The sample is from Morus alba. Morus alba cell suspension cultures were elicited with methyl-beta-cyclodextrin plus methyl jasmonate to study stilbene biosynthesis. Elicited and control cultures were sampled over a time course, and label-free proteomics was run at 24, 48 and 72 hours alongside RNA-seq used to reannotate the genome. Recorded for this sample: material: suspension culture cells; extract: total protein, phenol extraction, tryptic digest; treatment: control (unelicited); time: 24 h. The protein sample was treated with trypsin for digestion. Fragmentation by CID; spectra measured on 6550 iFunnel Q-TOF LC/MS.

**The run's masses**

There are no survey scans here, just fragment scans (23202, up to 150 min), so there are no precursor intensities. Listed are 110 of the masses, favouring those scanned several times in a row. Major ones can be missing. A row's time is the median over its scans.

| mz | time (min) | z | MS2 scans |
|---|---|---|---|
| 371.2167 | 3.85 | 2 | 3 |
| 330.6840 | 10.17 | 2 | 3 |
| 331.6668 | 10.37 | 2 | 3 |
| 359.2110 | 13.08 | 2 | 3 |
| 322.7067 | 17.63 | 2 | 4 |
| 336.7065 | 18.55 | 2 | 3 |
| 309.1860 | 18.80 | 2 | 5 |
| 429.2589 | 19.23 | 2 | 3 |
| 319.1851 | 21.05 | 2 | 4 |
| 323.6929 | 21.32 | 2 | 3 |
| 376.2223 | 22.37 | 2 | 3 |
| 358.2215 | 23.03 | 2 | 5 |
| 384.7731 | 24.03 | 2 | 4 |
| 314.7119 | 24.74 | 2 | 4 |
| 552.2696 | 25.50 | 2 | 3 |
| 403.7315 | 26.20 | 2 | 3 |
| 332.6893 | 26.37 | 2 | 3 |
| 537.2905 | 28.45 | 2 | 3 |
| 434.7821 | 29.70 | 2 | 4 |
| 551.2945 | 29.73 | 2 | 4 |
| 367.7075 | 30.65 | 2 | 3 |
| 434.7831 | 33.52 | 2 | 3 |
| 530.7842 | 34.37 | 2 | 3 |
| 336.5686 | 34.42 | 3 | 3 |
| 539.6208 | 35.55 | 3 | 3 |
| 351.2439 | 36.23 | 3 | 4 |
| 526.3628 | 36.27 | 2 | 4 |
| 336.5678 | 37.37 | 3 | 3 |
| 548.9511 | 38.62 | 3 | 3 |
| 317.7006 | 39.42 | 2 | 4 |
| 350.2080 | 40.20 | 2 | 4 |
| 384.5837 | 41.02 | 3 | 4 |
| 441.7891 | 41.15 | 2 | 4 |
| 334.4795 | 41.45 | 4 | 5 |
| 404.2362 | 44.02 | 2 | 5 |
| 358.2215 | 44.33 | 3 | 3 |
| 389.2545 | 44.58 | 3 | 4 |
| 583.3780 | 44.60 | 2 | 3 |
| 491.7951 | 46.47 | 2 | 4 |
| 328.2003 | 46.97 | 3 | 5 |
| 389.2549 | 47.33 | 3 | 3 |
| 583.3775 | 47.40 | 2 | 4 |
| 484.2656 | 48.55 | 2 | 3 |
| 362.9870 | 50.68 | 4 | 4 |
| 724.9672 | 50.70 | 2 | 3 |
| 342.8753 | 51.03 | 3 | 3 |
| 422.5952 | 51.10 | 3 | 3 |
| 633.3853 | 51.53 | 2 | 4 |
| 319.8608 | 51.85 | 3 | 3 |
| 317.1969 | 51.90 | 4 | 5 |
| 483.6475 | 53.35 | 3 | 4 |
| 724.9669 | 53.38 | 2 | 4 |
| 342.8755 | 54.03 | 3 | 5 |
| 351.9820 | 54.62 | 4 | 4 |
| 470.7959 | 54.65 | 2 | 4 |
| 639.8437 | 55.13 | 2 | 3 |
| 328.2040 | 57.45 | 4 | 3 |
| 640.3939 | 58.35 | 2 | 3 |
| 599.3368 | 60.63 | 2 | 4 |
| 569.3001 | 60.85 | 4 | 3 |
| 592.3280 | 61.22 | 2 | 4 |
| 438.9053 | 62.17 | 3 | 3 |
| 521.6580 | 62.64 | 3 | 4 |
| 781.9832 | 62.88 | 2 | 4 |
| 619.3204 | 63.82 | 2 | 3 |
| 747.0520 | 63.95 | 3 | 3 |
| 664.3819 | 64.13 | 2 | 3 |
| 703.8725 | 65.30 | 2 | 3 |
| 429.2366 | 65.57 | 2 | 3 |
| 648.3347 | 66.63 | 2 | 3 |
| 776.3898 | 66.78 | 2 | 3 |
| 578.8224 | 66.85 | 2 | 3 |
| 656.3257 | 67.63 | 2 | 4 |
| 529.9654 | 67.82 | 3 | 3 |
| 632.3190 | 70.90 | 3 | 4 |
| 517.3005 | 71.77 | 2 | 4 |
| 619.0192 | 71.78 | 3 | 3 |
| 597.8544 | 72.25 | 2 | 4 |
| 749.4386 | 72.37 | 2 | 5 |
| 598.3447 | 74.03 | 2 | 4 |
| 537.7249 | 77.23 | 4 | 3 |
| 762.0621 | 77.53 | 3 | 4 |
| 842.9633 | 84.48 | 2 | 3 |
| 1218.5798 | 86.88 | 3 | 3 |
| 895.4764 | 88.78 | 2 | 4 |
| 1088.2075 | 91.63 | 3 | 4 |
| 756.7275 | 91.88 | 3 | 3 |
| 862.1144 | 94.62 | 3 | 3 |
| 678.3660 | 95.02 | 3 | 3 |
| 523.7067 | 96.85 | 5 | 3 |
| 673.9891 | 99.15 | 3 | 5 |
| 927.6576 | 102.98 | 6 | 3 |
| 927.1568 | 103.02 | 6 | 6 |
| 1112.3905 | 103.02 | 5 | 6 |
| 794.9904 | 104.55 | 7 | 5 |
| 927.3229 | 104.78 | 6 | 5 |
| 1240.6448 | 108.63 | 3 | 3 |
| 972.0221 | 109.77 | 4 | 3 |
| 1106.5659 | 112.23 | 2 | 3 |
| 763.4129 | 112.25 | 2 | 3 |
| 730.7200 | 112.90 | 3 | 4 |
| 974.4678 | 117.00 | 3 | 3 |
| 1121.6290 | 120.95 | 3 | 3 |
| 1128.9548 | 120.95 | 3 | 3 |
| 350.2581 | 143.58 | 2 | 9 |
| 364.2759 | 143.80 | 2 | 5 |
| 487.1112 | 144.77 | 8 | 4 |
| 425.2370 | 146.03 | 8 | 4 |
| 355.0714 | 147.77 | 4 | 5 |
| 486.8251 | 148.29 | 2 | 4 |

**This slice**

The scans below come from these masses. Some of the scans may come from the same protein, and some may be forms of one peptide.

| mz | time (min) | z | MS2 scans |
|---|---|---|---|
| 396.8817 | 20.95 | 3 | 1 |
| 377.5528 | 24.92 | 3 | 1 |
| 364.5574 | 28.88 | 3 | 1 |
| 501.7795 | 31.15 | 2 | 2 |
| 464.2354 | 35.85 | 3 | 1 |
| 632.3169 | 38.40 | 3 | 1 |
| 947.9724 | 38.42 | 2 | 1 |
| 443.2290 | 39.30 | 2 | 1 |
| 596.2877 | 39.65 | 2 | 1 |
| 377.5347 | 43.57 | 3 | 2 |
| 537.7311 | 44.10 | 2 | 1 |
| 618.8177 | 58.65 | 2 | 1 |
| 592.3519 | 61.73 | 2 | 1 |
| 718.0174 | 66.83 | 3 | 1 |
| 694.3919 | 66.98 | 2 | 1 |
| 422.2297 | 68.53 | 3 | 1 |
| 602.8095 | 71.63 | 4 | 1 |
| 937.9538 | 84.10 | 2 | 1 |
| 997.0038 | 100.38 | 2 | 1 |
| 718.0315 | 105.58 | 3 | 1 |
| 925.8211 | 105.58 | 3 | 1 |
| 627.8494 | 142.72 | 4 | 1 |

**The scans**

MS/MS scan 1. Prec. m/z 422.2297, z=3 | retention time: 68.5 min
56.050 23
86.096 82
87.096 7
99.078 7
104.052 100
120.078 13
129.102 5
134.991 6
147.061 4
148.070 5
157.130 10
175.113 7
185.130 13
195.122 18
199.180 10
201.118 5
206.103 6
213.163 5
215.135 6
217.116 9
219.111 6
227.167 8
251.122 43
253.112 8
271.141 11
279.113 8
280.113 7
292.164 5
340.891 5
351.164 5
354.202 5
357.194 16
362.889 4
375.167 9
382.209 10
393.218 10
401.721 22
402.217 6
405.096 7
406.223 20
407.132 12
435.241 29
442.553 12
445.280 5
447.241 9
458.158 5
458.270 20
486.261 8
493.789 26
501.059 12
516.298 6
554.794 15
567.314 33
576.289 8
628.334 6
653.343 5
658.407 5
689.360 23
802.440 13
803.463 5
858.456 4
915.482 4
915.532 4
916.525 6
Peak identities:
* 447.241 = y3 +HYK
* 576.289 = y4 +E
* 689.360 = y5 +L
* 802.440 = y6 +L
* 401.721 = y6++
* 915.532 = y7 +I
* 458.270 = y7++
* 493.789 = y8++ +A
* 567.314 = y9++ +F
* 279.113 = b2 +MF
* 129.102 = y1-H2O
* 292.164 = y2-H2O
* 393.218 = y6-NH3++
* 251.122 = a2
* 185.130 = AI internal
* 219.111 = FA internal
* 445.280 = FAIL internal
* 86.096 = Imm-L/I
* 104.052 = Imm-M
* 120.078 = Imm-F
Possible peptides:
  MFAILLEHYK (secure, 99%)

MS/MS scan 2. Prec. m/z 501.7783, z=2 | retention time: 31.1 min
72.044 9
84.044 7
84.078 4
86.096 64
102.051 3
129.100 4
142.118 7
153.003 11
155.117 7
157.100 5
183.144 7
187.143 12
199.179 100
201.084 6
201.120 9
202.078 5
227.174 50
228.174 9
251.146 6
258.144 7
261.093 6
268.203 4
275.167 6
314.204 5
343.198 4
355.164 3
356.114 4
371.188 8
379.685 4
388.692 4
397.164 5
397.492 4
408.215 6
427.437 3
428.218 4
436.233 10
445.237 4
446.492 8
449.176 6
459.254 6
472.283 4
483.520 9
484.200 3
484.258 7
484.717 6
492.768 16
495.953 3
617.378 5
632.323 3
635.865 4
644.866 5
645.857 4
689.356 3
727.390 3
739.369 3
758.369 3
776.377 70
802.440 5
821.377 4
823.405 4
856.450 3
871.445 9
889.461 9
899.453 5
Peak identities:
* 275.167 = y2 +QK
* 632.323 = y5 +ELD
* 689.356 = y6 +G
* 776.377 = y7 +S
* 388.692 = y7++
* 889.461 = y8 +I
* 445.237 = y8++
* 227.174 = b2 +LI
* 314.204 = b3 +S
* 856.450 = b8
* 129.100 = y1-H2O
* 258.144 = y2-NH3
* 758.369 = y7-H2O
* 379.685 = y7-H2O++
* 871.445 = y8-H2O
* 436.233 = y8-H2O++
* 199.179 = a2
* 492.768 = p-H2O++
* 84.044 = Imm-E-H2O
* 86.096 = Imm-L/I
Possible peptides:
  LISGELDQK (secure, 99%)

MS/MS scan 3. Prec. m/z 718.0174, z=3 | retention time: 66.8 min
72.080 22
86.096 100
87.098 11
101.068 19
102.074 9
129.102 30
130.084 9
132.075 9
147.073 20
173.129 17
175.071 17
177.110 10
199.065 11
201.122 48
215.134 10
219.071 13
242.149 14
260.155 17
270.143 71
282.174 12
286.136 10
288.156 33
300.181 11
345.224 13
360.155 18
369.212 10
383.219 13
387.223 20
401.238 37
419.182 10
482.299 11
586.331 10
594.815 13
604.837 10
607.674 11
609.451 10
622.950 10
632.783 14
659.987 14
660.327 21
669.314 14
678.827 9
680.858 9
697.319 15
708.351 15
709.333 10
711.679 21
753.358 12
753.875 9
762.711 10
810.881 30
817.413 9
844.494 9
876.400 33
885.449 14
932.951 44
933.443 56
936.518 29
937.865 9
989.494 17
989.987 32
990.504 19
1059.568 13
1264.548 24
Peak identities:
* 1264.548 = y10
* 632.783 = y10++
* 753.358 = y12++ +IK
* 810.881 = y13++ +D
* 876.400 = y14++ +M
* 932.951 = y15++ +L
* 989.494 = y16++ +I
* 659.987 = y16+++
* 175.071 = b2 +SS
* 288.156 = b3 +I
* 401.238 = b4 +L
* 129.102 = y1-H2O
* 130.084 = y1-NH3
* 270.143 = b3-H2O
* 360.155 = LMD internal
* 86.096 = Imm-L/I
* 660.327 = y16+++ isotope
Possible peptides:
  SSILMDIKPWDDETDMKK (probable, 90%)

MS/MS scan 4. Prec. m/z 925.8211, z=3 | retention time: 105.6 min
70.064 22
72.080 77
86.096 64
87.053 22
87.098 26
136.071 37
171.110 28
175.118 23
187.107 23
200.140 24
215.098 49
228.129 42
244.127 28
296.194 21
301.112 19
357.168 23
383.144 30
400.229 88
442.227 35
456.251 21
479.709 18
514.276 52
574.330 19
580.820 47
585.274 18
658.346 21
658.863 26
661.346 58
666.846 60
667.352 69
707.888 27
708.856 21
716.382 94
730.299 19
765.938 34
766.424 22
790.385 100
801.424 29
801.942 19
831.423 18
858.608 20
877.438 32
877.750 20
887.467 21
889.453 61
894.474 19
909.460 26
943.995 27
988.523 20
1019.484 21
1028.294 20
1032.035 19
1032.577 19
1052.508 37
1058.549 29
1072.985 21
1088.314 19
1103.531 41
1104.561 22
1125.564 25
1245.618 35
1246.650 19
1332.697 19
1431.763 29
Peak identities:
* 175.118 = y1 +R
* 400.229 = y3 +PQ
* 514.276 = y4 +N
* 661.346 = y5 +F
* 790.385 = y6 +E
* 889.453 = y7 +V
* 988.523 = y8 +V
* 1103.531 = y9 +D
* 1245.618 = y11 +AA
* 215.098 = b2 +DV
* 442.227 = b4 +LN
* 1032.577 = b9
* 580.820 = b10++ +Q
* 1332.697 = b12 +GD
* 666.846 = b12++
* 1431.763 = b13 +V
* 716.382 = b13++
* 801.424 = b15++ +VA
* 894.474 = b17++ +AD
* 943.995 = b18++ +V
* 658.346 = b12-NH3++
* 187.107 = a2
* 301.112 = QGD internal
* 70.064 = Imm-P
* 72.080 = Imm-V
* 86.096 = Imm-L/I
* 667.352 = b12++ isotope
Possible peptides:
  DVLNILHNLQGDVVAADVVEFNPQR (secure, 99%)

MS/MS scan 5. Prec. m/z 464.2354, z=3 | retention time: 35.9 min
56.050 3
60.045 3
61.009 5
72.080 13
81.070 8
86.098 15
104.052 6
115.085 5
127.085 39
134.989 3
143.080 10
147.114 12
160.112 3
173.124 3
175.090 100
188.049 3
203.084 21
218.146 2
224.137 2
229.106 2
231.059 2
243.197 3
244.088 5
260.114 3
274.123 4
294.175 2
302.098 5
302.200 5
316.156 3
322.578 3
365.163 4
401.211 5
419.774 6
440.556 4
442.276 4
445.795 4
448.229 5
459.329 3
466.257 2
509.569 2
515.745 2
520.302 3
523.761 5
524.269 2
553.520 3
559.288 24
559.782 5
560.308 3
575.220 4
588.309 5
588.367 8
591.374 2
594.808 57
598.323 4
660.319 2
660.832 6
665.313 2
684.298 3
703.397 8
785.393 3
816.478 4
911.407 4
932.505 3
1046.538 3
Peak identities:
* 147.114 = y1 +K
* 218.146 = y2 +A
* 459.329 = y4 +IK
* 588.367 = y5 +E
* 703.397 = y6 +D
* 816.478 = y7 +I
* 466.257 = y8++ +D
* 1046.538 = y9 +D
* 559.288 = y10++ +A
* 594.808 = y11++ +A
* 660.319 = y12++ +M
* 440.556 = y12+++
* 203.084 = b2 +AM
* 274.123 = b3 +A
* 575.220 = b6 +ADD
* 175.090 = a2
* 115.085 = AA-CO internal
* 143.080 = AA internal
* 231.059 = DD internal
* 302.098 = ADD internal
* 86.098 = Imm-L/I
* 104.052 = Imm-M
Possible peptides:
  AMAADDIDEIKAK (secure, 99%)

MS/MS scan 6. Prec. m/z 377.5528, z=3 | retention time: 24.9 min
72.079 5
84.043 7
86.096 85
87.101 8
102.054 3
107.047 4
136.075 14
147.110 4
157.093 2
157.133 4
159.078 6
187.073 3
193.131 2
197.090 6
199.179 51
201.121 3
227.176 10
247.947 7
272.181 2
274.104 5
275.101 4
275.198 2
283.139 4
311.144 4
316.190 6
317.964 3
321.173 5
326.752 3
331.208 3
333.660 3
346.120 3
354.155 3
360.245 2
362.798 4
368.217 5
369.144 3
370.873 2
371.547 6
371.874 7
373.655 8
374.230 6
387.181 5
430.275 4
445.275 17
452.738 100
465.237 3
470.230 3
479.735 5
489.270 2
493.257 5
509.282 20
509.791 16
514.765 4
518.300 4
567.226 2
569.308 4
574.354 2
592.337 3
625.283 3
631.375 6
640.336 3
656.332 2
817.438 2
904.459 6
Against scan 2, this peptide measures about 128.09 Da heavier. The peaks in common include that scan's b2. Moved by the same mass, divided by the ion's charge: scan 2's y6 to 817.438 (y7 here), y7 to 904.459 (y8 here), y7++ to 452.738 (y8++ here), y8++ to 509.282 (y9++ here).
Peak identities:
* 147.110 = y1 +K
* 518.300 = y4 +DQK
* 631.375 = y5 +L
* 316.190 = y5++
* 817.438 = y7 +GE
* 904.459 = y8 +S
* 452.738 = y8++
* 509.282 = y9++ +I
* 227.176 = b2 +LI
* 199.179 = a2
* 371.547 = p-H2O+++
* 371.874 = p-NH3+++
* 201.121 = IS internal
* 274.104 = SGE internal
* 84.043 = Imm-E-H2O
* 86.096 = Imm-L/I
* 102.054 = Imm-E
* 87.101 = Imm-L/I isotope
Possible peptides:
  LISGELDQKK (secure, 98%)

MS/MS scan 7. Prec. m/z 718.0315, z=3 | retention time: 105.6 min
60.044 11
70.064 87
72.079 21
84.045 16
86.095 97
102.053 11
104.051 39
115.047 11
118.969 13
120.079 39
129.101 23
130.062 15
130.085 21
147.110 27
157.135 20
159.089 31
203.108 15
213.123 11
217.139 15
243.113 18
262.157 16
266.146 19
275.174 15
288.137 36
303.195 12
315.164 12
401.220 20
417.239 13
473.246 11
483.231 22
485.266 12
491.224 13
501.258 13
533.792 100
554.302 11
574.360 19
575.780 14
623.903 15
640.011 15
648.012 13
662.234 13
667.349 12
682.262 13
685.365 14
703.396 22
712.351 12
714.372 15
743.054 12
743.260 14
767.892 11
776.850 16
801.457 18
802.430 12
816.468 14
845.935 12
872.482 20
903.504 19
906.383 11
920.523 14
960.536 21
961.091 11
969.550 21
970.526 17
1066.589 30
Peak identities:
* 147.110 = y1 +K
* 275.174 = y2 +Q
* 574.360 = y5 +SLV
* 703.396 = y6 +E
* 816.468 = y7 +L
* 903.504 = y8 +S
* 960.536 = y9 +G
* 554.302 = y10++ +F
* 315.164 = b4
* 685.365 = b7 +WAI
* 129.101 = y1-H2O
* 130.085 = y1-NH3
* 483.231 = b5-H2O
* 667.349 = b7-H2O
* 712.351 = p-NH3+++
* 60.044 = Imm-S
* 72.079 = Imm-V
* 84.045 = Imm-E-H2O
* 86.095 = Imm-L/I
* 102.053 = Imm-E
* 104.051 = Imm-M
* 120.079 = Imm-F
* 159.089 = Imm-W
Possible peptides:
  GSLGWAIDMNFGSLESLVQK (secure, 99%)

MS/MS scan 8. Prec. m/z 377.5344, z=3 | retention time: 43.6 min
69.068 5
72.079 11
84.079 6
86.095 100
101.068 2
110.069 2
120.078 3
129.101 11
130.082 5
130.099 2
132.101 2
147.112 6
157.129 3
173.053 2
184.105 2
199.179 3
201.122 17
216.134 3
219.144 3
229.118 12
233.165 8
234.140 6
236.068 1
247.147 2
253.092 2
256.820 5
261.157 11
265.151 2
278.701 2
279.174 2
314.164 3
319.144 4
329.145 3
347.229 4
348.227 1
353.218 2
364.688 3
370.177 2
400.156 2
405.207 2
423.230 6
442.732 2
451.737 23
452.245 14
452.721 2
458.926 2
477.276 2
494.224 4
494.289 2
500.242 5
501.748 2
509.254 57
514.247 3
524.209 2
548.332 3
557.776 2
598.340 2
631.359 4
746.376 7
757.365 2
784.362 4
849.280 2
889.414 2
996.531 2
Peak identities:
* 147.112 = y1 +K
* 234.140 = y2 +S
* 347.229 = y3 +L
* 494.289 = y4 +F
* 631.359 = y5 +H
* 746.376 = y6 +D
* 423.230 = y7++ +V
* 451.737 = y8++ +G
* 509.254 = y9++ +D
* 229.118 = b2 +ID
* 500.242 = b5 +GVD
* 784.362 = b7 +HF
* 129.101 = y1-H2O
* 216.134 = y2-H2O
* 477.276 = y4-NH3
* 364.688 = y6-H2O++
* 442.732 = y8-H2O++
* 201.122 = a2
* 233.165 = FL-CO internal
* 253.092 = DH internal
* 261.157 = FL internal
* 72.079 = Imm-V
* 84.079 = Imm-K-NH3
* 86.095 = Imm-L/I
* 110.069 = Imm-H
* 120.078 = Imm-F
Possible peptides:
  IDGVDHFLSK (secure, 99%)

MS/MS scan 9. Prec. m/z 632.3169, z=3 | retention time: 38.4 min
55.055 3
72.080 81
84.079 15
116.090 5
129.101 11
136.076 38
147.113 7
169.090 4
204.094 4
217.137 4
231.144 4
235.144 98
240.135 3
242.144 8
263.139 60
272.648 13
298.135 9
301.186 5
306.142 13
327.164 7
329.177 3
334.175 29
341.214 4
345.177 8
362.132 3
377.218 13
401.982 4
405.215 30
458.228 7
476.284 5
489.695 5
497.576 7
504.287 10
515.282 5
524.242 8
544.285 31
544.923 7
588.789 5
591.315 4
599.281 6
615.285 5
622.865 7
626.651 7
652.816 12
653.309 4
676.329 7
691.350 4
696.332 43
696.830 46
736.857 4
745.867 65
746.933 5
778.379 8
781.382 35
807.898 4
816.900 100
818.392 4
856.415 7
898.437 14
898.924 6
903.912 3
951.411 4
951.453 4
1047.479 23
Peak identities:
* 544.285 = y5
* 272.648 = y5++
* 691.350 = y6 +F
* 778.379 = y7 +S
* 1047.479 = y10 +PGD
* 524.242 = y10++
* 652.816 = y12++ +EK
* 696.332 = y13++ +S
* 745.867 = y14++ +V
* 781.382 = y15++ +A
* 816.900 = y16++ +A
* 898.437 = y17++ +Y
* 263.139 = b2 +VY
* 334.175 = b3 +A
* 405.215 = b4 +A
* 504.287 = b5 +V
* 591.315 = b6 +S
* 676.329 = b13++
* 736.857 = y14-H2O++
* 807.898 = y16-H2O++
* 235.144 = a2
* 377.218 = a4
* 476.284 = a5
* 306.142 = YAA internal
* 327.164 = SEK-H2O internal
* 345.177 = SEK internal
* 72.080 = Imm-V
* 136.076 = Imm-Y
* 696.830 = y13++ isotope
Possible peptides:
  VYAAVSEKPGDSFPNASR (secure, 99%)

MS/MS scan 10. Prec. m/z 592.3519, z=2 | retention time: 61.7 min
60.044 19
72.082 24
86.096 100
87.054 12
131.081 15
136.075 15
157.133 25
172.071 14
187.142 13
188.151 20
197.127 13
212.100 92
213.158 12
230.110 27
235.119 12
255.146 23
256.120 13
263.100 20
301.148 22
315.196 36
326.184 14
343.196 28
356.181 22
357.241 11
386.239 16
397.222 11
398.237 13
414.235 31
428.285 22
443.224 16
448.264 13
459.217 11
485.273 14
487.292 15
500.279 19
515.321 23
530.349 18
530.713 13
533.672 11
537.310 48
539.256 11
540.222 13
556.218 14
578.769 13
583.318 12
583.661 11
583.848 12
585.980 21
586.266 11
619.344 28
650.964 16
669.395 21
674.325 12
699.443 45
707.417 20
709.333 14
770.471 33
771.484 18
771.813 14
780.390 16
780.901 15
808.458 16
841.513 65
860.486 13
Peak identities:
* 428.285 = y4
* 515.321 = y5 +S
* 699.443 = y7 +AL
* 770.471 = y8 +A
* 841.513 = y9 +A
* 230.110 = b3 +ASA
* 343.196 = b4 +I
* 414.235 = b5 +A
* 485.273 = b6 +A
* 669.395 = b8 +AL
* 212.100 = b3-H2O
* 131.081 = a2
* 386.239 = a5
* 583.848 = p-NH3++
* 60.044 = Imm-S
* 86.096 = Imm-L/I
Possible peptides:
  ASAIAAALSAPLK (probable, 90%)

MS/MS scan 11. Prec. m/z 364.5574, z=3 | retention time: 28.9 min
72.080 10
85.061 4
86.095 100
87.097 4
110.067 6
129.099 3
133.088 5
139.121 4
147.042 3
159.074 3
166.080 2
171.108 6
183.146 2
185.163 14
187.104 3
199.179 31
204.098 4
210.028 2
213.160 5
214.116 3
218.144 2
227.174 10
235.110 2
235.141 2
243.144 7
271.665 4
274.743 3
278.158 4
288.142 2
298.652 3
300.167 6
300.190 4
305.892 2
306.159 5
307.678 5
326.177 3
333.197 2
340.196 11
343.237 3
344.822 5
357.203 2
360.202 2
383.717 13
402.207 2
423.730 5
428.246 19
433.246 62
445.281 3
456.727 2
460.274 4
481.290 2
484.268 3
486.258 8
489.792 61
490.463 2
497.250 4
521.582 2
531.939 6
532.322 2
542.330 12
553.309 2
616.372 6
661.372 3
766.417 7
Peak identities:
* 445.281 = y4
* 542.330 = y5 +P
* 271.665 = y5++
* 340.196 = y6++ +H
* 766.417 = y7 +S
* 383.717 = y7++
* 433.246 = y8++ +V
* 489.792 = y9++ +L
* 227.174 = b2 +IL
* 428.246 = y4-NH3
* 532.322 = b5-H2O
* 199.179 = a2
* 185.163 = LV-CO internal
* 213.160 = LV internal
* 300.190 = LVS internal
* 72.080 = Imm-V
* 86.095 = Imm-L/I
* 87.097 = Imm-L/I isotope
Possible peptides:
  ILVSHPLNAK (secure, 99%)

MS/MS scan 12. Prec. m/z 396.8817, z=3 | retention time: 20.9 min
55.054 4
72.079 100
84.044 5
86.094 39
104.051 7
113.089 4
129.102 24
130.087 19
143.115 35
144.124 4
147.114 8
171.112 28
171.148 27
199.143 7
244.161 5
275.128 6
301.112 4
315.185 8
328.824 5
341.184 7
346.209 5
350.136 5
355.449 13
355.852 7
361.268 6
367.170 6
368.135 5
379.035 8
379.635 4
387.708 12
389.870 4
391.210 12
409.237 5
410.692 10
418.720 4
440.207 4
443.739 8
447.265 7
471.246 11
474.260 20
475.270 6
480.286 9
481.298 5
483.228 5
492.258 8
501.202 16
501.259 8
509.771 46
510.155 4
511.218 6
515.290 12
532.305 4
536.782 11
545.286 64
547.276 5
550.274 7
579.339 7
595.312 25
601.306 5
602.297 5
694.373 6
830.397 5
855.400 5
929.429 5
Peak identities:
* 147.114 = y1 +K
* 480.286 = y4 +GYI
* 579.339 = y5 +V
* 409.237 = y7++ +TH
* 509.771 = y9++ +NS
* 545.286 = y10++ +A
* 171.112 = b2 +VA
* 129.102 = y1-H2O
* 130.087 = y1-NH3
* 443.739 = y8-H2O++
* 501.259 = y9-NH3++
* 536.782 = y10-NH3++
* 391.210 = p-NH3+++
* 72.079 = Imm-V
* 86.094 = Imm-L/I
Possible peptides:
  VANSTHVGYIK (probable, 90%)

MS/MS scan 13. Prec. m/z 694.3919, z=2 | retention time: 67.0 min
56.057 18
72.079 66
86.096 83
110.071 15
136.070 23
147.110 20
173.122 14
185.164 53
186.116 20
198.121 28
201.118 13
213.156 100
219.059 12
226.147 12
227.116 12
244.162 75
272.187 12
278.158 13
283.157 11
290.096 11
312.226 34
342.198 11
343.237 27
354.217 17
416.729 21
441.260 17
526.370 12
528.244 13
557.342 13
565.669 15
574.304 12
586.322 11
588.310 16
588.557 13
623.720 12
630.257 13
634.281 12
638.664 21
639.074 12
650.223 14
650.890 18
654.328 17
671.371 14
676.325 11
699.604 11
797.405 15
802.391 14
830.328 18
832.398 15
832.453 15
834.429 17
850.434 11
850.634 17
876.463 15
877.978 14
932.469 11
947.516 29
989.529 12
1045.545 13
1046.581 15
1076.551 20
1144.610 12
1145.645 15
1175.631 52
Peak identities:
* 147.110 = y1 +K
* 244.162 = y2 +P
* 343.237 = y3 +V
* 671.371 = y6 +NDV
* 834.429 = y7 +Y
* 947.516 = y8 +L
* 1076.551 = y9 +E
* 1175.631 = y10 +V
* 588.310 = y10++
* 213.156 = b2 +IV
* 312.226 = b3 +V
* 441.260 = b4 +E
* 1045.545 = b9
* 1144.610 = b10 +V
* 654.328 = y6-NH3
* 185.164 = a2
* 342.198 = VEL internal
* 72.079 = Imm-V
* 86.096 = Imm-L/I
Possible peptides:
  IVVELYNDVVPK (probable, 90%)

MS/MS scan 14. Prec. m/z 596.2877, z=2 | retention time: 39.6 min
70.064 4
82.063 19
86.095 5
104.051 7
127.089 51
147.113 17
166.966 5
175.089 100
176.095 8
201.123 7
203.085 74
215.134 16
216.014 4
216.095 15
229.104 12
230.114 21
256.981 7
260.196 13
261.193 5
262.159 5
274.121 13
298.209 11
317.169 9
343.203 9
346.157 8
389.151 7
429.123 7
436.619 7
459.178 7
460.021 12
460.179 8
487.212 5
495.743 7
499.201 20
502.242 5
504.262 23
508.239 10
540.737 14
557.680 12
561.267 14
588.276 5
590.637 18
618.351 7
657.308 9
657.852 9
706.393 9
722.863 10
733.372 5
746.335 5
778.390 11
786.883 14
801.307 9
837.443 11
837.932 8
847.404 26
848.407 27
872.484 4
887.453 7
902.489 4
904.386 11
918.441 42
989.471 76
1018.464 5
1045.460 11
Against scan 5, the neutral mass is about 199.12 Da lighter. Recurring here: that scan's b2, b3 and y1. Moved by the same mass: scan 5's y6 to 504.262 (y4 here), y9 to 847.404 (y7 here).
Peak identities:
* 147.113 = y1 +K
* 260.196 = y2 +I
* 504.262 = y4 +DE
* 847.404 = y7 +DDI
* 918.441 = y8 +A
* 989.471 = y9 +A
* 203.085 = b2 +AM
* 274.121 = b3 +A
* 460.179 = b5 +AD
* 1045.460 = b10
* 175.089 = a2
* 389.151 = MAAD internal
* 86.095 = Imm-L/I
* 104.051 = Imm-M
* 848.407 = y7 isotope
Possible peptides:
  AMAADDIDEIK (probable, 90%)

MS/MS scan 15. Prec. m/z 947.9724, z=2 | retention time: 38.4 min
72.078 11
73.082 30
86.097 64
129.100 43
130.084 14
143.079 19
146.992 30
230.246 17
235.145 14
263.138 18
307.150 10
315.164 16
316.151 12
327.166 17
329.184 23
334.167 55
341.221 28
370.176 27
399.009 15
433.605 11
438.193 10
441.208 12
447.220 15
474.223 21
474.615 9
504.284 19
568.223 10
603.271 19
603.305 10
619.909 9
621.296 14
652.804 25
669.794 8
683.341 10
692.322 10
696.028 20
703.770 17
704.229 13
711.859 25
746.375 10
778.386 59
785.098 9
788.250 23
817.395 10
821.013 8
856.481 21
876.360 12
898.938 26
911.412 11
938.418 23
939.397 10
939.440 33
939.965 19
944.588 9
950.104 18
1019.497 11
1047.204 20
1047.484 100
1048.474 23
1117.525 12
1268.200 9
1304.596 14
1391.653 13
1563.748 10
Same neutral mass as scan 9, in a different charge state and at about the same time. Shared peaks include scan 9's b2, b5, y7, y10 and y12++.
Peak identities:
* 778.386 = y7
* 1047.484 = y10 +PGD
* 652.804 = y12++ +EK
* 1391.653 = y13 +S
* 263.138 = b2 +VY
* 504.284 = b5 +AAV
* 817.395 = b16++
* 235.145 = a2
* 939.440 = p-NH3++
* 316.151 = VSE internal
* 329.184 = AAVS internal
* 72.078 = Imm-V
Possible peptides:
  VYAAVSEKPGDSFPNASR (probable, 90%)

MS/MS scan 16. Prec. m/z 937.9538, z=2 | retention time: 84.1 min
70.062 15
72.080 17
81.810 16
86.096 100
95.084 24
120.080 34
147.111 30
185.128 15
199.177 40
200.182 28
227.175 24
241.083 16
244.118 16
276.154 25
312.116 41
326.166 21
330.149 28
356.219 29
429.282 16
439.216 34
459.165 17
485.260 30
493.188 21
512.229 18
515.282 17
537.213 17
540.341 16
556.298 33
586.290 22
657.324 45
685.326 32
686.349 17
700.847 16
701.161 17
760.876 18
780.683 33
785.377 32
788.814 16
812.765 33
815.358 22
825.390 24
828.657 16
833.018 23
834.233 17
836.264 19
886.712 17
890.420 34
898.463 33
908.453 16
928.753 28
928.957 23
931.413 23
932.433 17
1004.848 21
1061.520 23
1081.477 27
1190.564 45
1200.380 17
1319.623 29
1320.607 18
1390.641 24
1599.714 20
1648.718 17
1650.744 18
Peak identities:
* 147.111 = y1 +K
* 276.154 = y2 +E
* 439.216 = y3 +Y
* 586.290 = y4 +F
* 657.324 = y5 +A
* 785.377 = y6 +Q
* 898.463 = y7 +I
* 1061.520 = y8 +Y
* 1190.564 = y9 +E
* 1319.623 = y10 +E
* 1390.641 = y11 +A
* 1648.718 = y13 +EE
* 227.175 = b2 +II
* 356.219 = b3 +E
* 485.260 = b4 +E
* 556.298 = b5 +A
* 199.177 = a2
* 928.957 = p-H2O++
* 493.188 = AEEY internal
* 86.096 = Imm-L/I
* 120.080 = Imm-F
Possible peptides:
  IIEEAEEYIQAFYEK (secure, 99%)

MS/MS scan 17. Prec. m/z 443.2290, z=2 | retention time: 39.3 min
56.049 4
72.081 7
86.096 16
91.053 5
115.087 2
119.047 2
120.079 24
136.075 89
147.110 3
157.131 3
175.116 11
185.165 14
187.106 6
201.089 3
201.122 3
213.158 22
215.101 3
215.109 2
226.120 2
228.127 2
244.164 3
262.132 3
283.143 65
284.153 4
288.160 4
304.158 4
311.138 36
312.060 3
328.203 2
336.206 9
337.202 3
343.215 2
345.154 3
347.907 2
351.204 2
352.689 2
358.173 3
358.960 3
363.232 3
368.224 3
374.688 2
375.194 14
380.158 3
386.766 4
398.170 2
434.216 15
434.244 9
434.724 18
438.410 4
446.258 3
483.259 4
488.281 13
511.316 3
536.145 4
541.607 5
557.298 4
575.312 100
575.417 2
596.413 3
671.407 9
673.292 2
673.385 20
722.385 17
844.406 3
Peak identities:
* 175.116 = y1 +R
* 304.158 = y2 +E
* 375.194 = y3 +A
* 488.281 = y4 +L
* 575.312 = y5 +S
* 288.160 = y5++
* 722.385 = y6 +F
* 311.138 = b2 +YF
* 398.170 = b3 +S
* 358.173 = y3-NH3
* 557.298 = y5-H2O
* 352.689 = y6-H2O++
* 380.158 = b3-H2O
* 283.143 = a2
* 434.216 = p-H2O++
* 201.122 = SL internal
* 86.096 = Imm-L/I
* 120.079 = Imm-F
* 136.075 = Imm-Y
Possible peptides:
  YFSLAER (secure, 99%)

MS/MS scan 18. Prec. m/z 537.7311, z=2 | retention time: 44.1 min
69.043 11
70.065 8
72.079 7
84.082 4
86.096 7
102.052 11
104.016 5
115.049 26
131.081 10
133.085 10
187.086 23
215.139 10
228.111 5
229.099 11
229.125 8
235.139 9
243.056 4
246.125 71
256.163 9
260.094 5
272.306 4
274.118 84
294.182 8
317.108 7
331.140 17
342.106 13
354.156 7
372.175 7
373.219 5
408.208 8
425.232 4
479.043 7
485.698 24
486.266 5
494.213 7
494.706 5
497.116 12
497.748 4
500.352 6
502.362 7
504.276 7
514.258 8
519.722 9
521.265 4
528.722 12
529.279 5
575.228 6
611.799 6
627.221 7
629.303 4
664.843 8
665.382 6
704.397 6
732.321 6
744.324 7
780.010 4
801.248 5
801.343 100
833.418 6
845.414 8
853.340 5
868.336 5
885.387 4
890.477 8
Peak identities:
* 294.182 = y2 +FK
* 744.324 = y6
* 801.343 = y7 +G
* 494.213 = y8++ +W
* 274.118 = b2 +SW
* 331.140 = b3 +G
* 485.698 = y8-NH3++
* 246.125 = a2
* 528.722 = p-H2O++
Possible peptides:
  SWGDDGYFK (secure, 99%)

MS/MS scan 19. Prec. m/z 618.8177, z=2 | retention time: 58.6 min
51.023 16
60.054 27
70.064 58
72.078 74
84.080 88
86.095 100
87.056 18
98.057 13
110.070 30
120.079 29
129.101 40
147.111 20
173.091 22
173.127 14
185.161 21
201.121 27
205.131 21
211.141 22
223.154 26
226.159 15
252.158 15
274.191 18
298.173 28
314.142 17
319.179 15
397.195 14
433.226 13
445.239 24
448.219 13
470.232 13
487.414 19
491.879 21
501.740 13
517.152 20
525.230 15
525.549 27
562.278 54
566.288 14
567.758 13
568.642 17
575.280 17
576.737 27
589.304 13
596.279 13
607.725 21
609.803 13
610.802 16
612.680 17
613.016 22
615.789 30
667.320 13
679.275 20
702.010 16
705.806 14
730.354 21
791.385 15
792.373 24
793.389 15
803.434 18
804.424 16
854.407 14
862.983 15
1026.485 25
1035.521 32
Peak identities:
* 274.191 = y2 +VR
* 566.288 = y4 +YE
* 792.373 = y6 +PE
* 470.232 = y7++ +F
* 1026.485 = y8 +S
* 562.278 = y9++ +P
* 211.141 = b2 +LP
* 298.173 = b3 +S
* 445.239 = b4 +F
* 609.803 = p-H2O++
* 70.064 = Imm-P
* 72.078 = Imm-V
* 86.095 = Imm-L/I
* 120.079 = Imm-F
Possible peptides:
  LPSFPEYEVR (secure, 99%)

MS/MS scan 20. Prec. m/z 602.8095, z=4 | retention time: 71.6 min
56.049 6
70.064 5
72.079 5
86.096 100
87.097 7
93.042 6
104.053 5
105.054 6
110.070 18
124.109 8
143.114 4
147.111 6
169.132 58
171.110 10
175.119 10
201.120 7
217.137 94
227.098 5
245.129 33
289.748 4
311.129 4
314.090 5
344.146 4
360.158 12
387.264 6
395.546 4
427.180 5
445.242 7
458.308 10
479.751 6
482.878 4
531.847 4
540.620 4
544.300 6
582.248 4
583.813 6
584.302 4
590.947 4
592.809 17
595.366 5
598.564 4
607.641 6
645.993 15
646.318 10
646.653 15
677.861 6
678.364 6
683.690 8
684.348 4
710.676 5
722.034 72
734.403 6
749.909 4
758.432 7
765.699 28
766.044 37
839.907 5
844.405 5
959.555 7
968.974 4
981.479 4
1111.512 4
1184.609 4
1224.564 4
Peak identities:
* 175.119 = y1 +R
* 387.264 = y3 +IV
* 458.308 = y4 +A
* 595.366 = y5 +H
* 758.432 = y6 +Y
* 479.751 = y8++ +AE
* 1184.609 = y10 +PE
* 592.809 = y10++
* 395.546 = y10+++
* 677.861 = y12++ +GI
* 734.403 = y13++ +L
* 607.641 = y16+++ +SEH
* 645.993 = y17+++ +D
* 683.690 = y18+++ +I
* 722.034 = y19+++ +D
* 765.699 = y20+++ +M
* 245.129 = b2 +LM
* 360.158 = b3 +D
* 1111.512 = b10
* 584.302 = y10-NH3++
* 217.137 = a2
* 344.146 = DID internal
* 427.180 = PEAE internal
* 70.064 = Imm-P
* 72.079 = Imm-V
* 86.096 = Imm-L/I
* 104.053 = Imm-M
* 110.070 = Imm-H
* 87.097 = Imm-L/I isotope
* 678.364 = y12++ isotope
Possible peptides:
  LMDIDSEHLGIPEAEYHAIVR (probable, 90%)

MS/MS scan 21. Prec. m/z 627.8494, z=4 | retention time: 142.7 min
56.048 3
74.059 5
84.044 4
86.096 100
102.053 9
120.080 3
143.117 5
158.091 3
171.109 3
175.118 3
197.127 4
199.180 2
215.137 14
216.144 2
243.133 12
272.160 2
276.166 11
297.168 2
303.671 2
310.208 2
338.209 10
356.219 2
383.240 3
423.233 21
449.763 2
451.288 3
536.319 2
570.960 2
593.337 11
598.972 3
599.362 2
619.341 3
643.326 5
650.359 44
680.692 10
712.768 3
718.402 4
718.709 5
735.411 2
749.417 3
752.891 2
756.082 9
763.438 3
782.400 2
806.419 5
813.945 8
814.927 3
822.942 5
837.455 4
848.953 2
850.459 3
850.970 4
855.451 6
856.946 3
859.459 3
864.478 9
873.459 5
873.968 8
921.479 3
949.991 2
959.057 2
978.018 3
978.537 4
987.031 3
Peak identities:
* 175.118 = y1 +R
* 276.166 = y2 +T
* 423.233 = y3 +F
* 536.319 = y4 +I
* 593.337 = y5 +G
* 297.168 = y5++
* 650.359 = y6 +G
* 763.438 = y7 +L
* 864.478 = y8 +T
* 806.419 = y15++
* 856.946 = y16++ +T
* 243.133 = b2 +EL
* 356.219 = b3 +L
* 158.091 = y1-NH3
* 338.209 = b3-H2O
* 451.288 = b4-H2O
* 102.053 = a1
* 215.137 = a2
* 272.160 = TLG internal
* 74.059 = Imm-T
* 84.044 = Imm-E-H2O
* 86.096 = Imm-L/I
* 120.080 = Imm-F
Possible peptides:
  ELLLLDVTPLSLGIETLGGIFTR with a potassium ion in place of a proton (+37.956 Da) (unlocalised) (probable, 90%)

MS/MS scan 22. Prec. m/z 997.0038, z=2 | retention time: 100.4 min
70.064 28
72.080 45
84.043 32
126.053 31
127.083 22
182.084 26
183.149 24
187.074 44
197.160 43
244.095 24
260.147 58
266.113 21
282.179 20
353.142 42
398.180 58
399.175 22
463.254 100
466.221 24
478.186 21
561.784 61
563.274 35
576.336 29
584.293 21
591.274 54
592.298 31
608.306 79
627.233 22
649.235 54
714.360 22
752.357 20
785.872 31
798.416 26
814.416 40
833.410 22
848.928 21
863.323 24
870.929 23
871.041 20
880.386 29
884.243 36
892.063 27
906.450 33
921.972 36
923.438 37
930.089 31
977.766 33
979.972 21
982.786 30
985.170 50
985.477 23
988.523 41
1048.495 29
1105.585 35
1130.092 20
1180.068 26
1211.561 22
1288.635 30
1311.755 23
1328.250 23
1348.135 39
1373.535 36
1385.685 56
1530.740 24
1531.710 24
Peak identities:
* 182.084 = y1 +Y
* 463.254 = y4 +PIA
* 576.336 = y5 +L
* 1288.635 = y10
* 1385.685 = y11 +P
* 798.416 = y13++ +PI
* 608.306 = b6
* 833.410 = b8 +PQ
* 1530.740 = b13
* 814.416 = b14++ +P
* 870.929 = b15++ +I
* 906.450 = b16++ +A
* 266.113 = b3-H2O
* 478.186 = b5-NH3
* 591.274 = b6-NH3
* 127.083 = a2
* 282.179 = PIA internal
* 584.293 = WFHL internal
* 70.064 = Imm-P
* 84.043 = Imm-E-H2O
Possible peptides:
  GPENPIPQNWFHLPIAY (secure, 99%)

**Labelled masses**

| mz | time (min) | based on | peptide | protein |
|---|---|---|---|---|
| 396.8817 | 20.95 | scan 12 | VANSTHVGYIK | Epidermis-specific secreted glycoprotein EP1 (W9S9U6) |
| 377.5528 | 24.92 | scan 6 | LISGELDQKK | Calreticulin (W9RAX3) |
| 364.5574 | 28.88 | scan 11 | ILVSHPLNAK | 2,3-bisphosphoglycerate-independent phosphoglycerate mutase 1 (W9S310) |
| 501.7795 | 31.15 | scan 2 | LISGELDQK | Calreticulin (W9RAX3) |
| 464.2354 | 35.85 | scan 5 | AMAADDIDEIKAK | Heat shock 70 kDa protein, mitochondrial (W9SKK5) |
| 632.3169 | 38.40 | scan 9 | VYAAVSEKPGDSFPNASR | Elongation factor 1-beta 1 (W9R533) |
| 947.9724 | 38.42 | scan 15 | VYAAVSEKPGDSFPNASR | Elongation factor 1-beta 1 (W9R533) |
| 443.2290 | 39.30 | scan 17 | YFSLAER | Epidermis-specific secreted glycoprotein EP1 (W9S9U6) |
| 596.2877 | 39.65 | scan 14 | AMAADDIDEIK | Heat shock 70 kDa protein, mitochondrial (W9SKK5) |
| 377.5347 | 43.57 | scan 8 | IDGVDHFLSK | Epidermis-specific secreted glycoprotein EP1 (W9S9U6) |
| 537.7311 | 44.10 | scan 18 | SWGDDGYFK | Cathepsin B (W9RK15) |
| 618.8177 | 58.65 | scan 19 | LPSFPEYEVR | 2,3-bisphosphoglycerate-independent phosphoglycerate mutase 1 (W9S310) |
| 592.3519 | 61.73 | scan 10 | ASAIAAALSAPLK | 2,3-bisphosphoglycerate-independent phosphoglycerate mutase 1 (W9S310) |
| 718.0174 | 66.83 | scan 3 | SSILMDIKPWDDETDMKK | Elongation factor 1-beta 1 (W9R533) |
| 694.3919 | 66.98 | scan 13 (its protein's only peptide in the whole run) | IVVELYNDVVPK | peptidylprolyl isomerase (W9RYA5) (rests on one peptide) |
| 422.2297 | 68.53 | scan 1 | MFAILLEHYK | threonine--tRNA ligase (W9RCY1) |
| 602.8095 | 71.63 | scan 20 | LMDIDSEHLGIPEAEYHAIVR | DNA sliding clamp PCNA (W9RPL7) |
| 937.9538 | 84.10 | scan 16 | IIEEAEEYIQAFYEK | Clathrin light chain (W9RNL7) |
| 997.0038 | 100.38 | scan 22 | GPENPIPQNWFHLPIAY | Fumarylacetoacetase (W9QM42) |
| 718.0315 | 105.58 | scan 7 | GSLGWAIDMNFGSLESLVQK | Superoxide dismutase (W9RUJ9) |
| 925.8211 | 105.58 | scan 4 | DVLNILHNLQGDVVAADVVEFNPQR | arginase (W9RJ66) |
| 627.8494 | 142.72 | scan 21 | ELLLLDVTPLSLGIETLGGIFTR with a potassium ion in place of a proton (+37.956 Da); the site is not settled | Heat shock 70 kDa protein, mitochondrial (W9SKK5) |

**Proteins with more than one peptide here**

- Scans 2 and 6: 2 peptides of Calreticulin (L484_004111, W9RAX3, Morus notabilis). These scans cover residues 118-127 of its 438 residues.
- Scans 3, 9 and 15: 2 peptides of Elongation factor 1-beta 1 (L484_022530, W9R533, Morus notabilis). These scans cover residues 39-56 and 134-151 of its 222 residues.
- Scans 5, 14 and 21: 3 peptides of Heat shock 70 kDa protein, mitochondrial (L484_014800, W9SKK5, Morus notabilis). These scans cover residues 426-448 and 613-625 of its 669 residues.
- Scans 8, 12 and 17: 3 peptides of Epidermis-specific secreted glycoprotein EP1 (L484_018658, W9S9U6, Morus notabilis). These scans cover residues 216-222, 363-372 and 418-428 of its 431 residues.
- Scans 10, 11 and 19: 3 peptides of 2,3-bisphosphoglycerate-independent phosphoglycerate mutase 1 (L484_009684, W9S310, Morus notabilis). These scans cover residues 141-150, 213-222 and 294-306 of its 494 residues.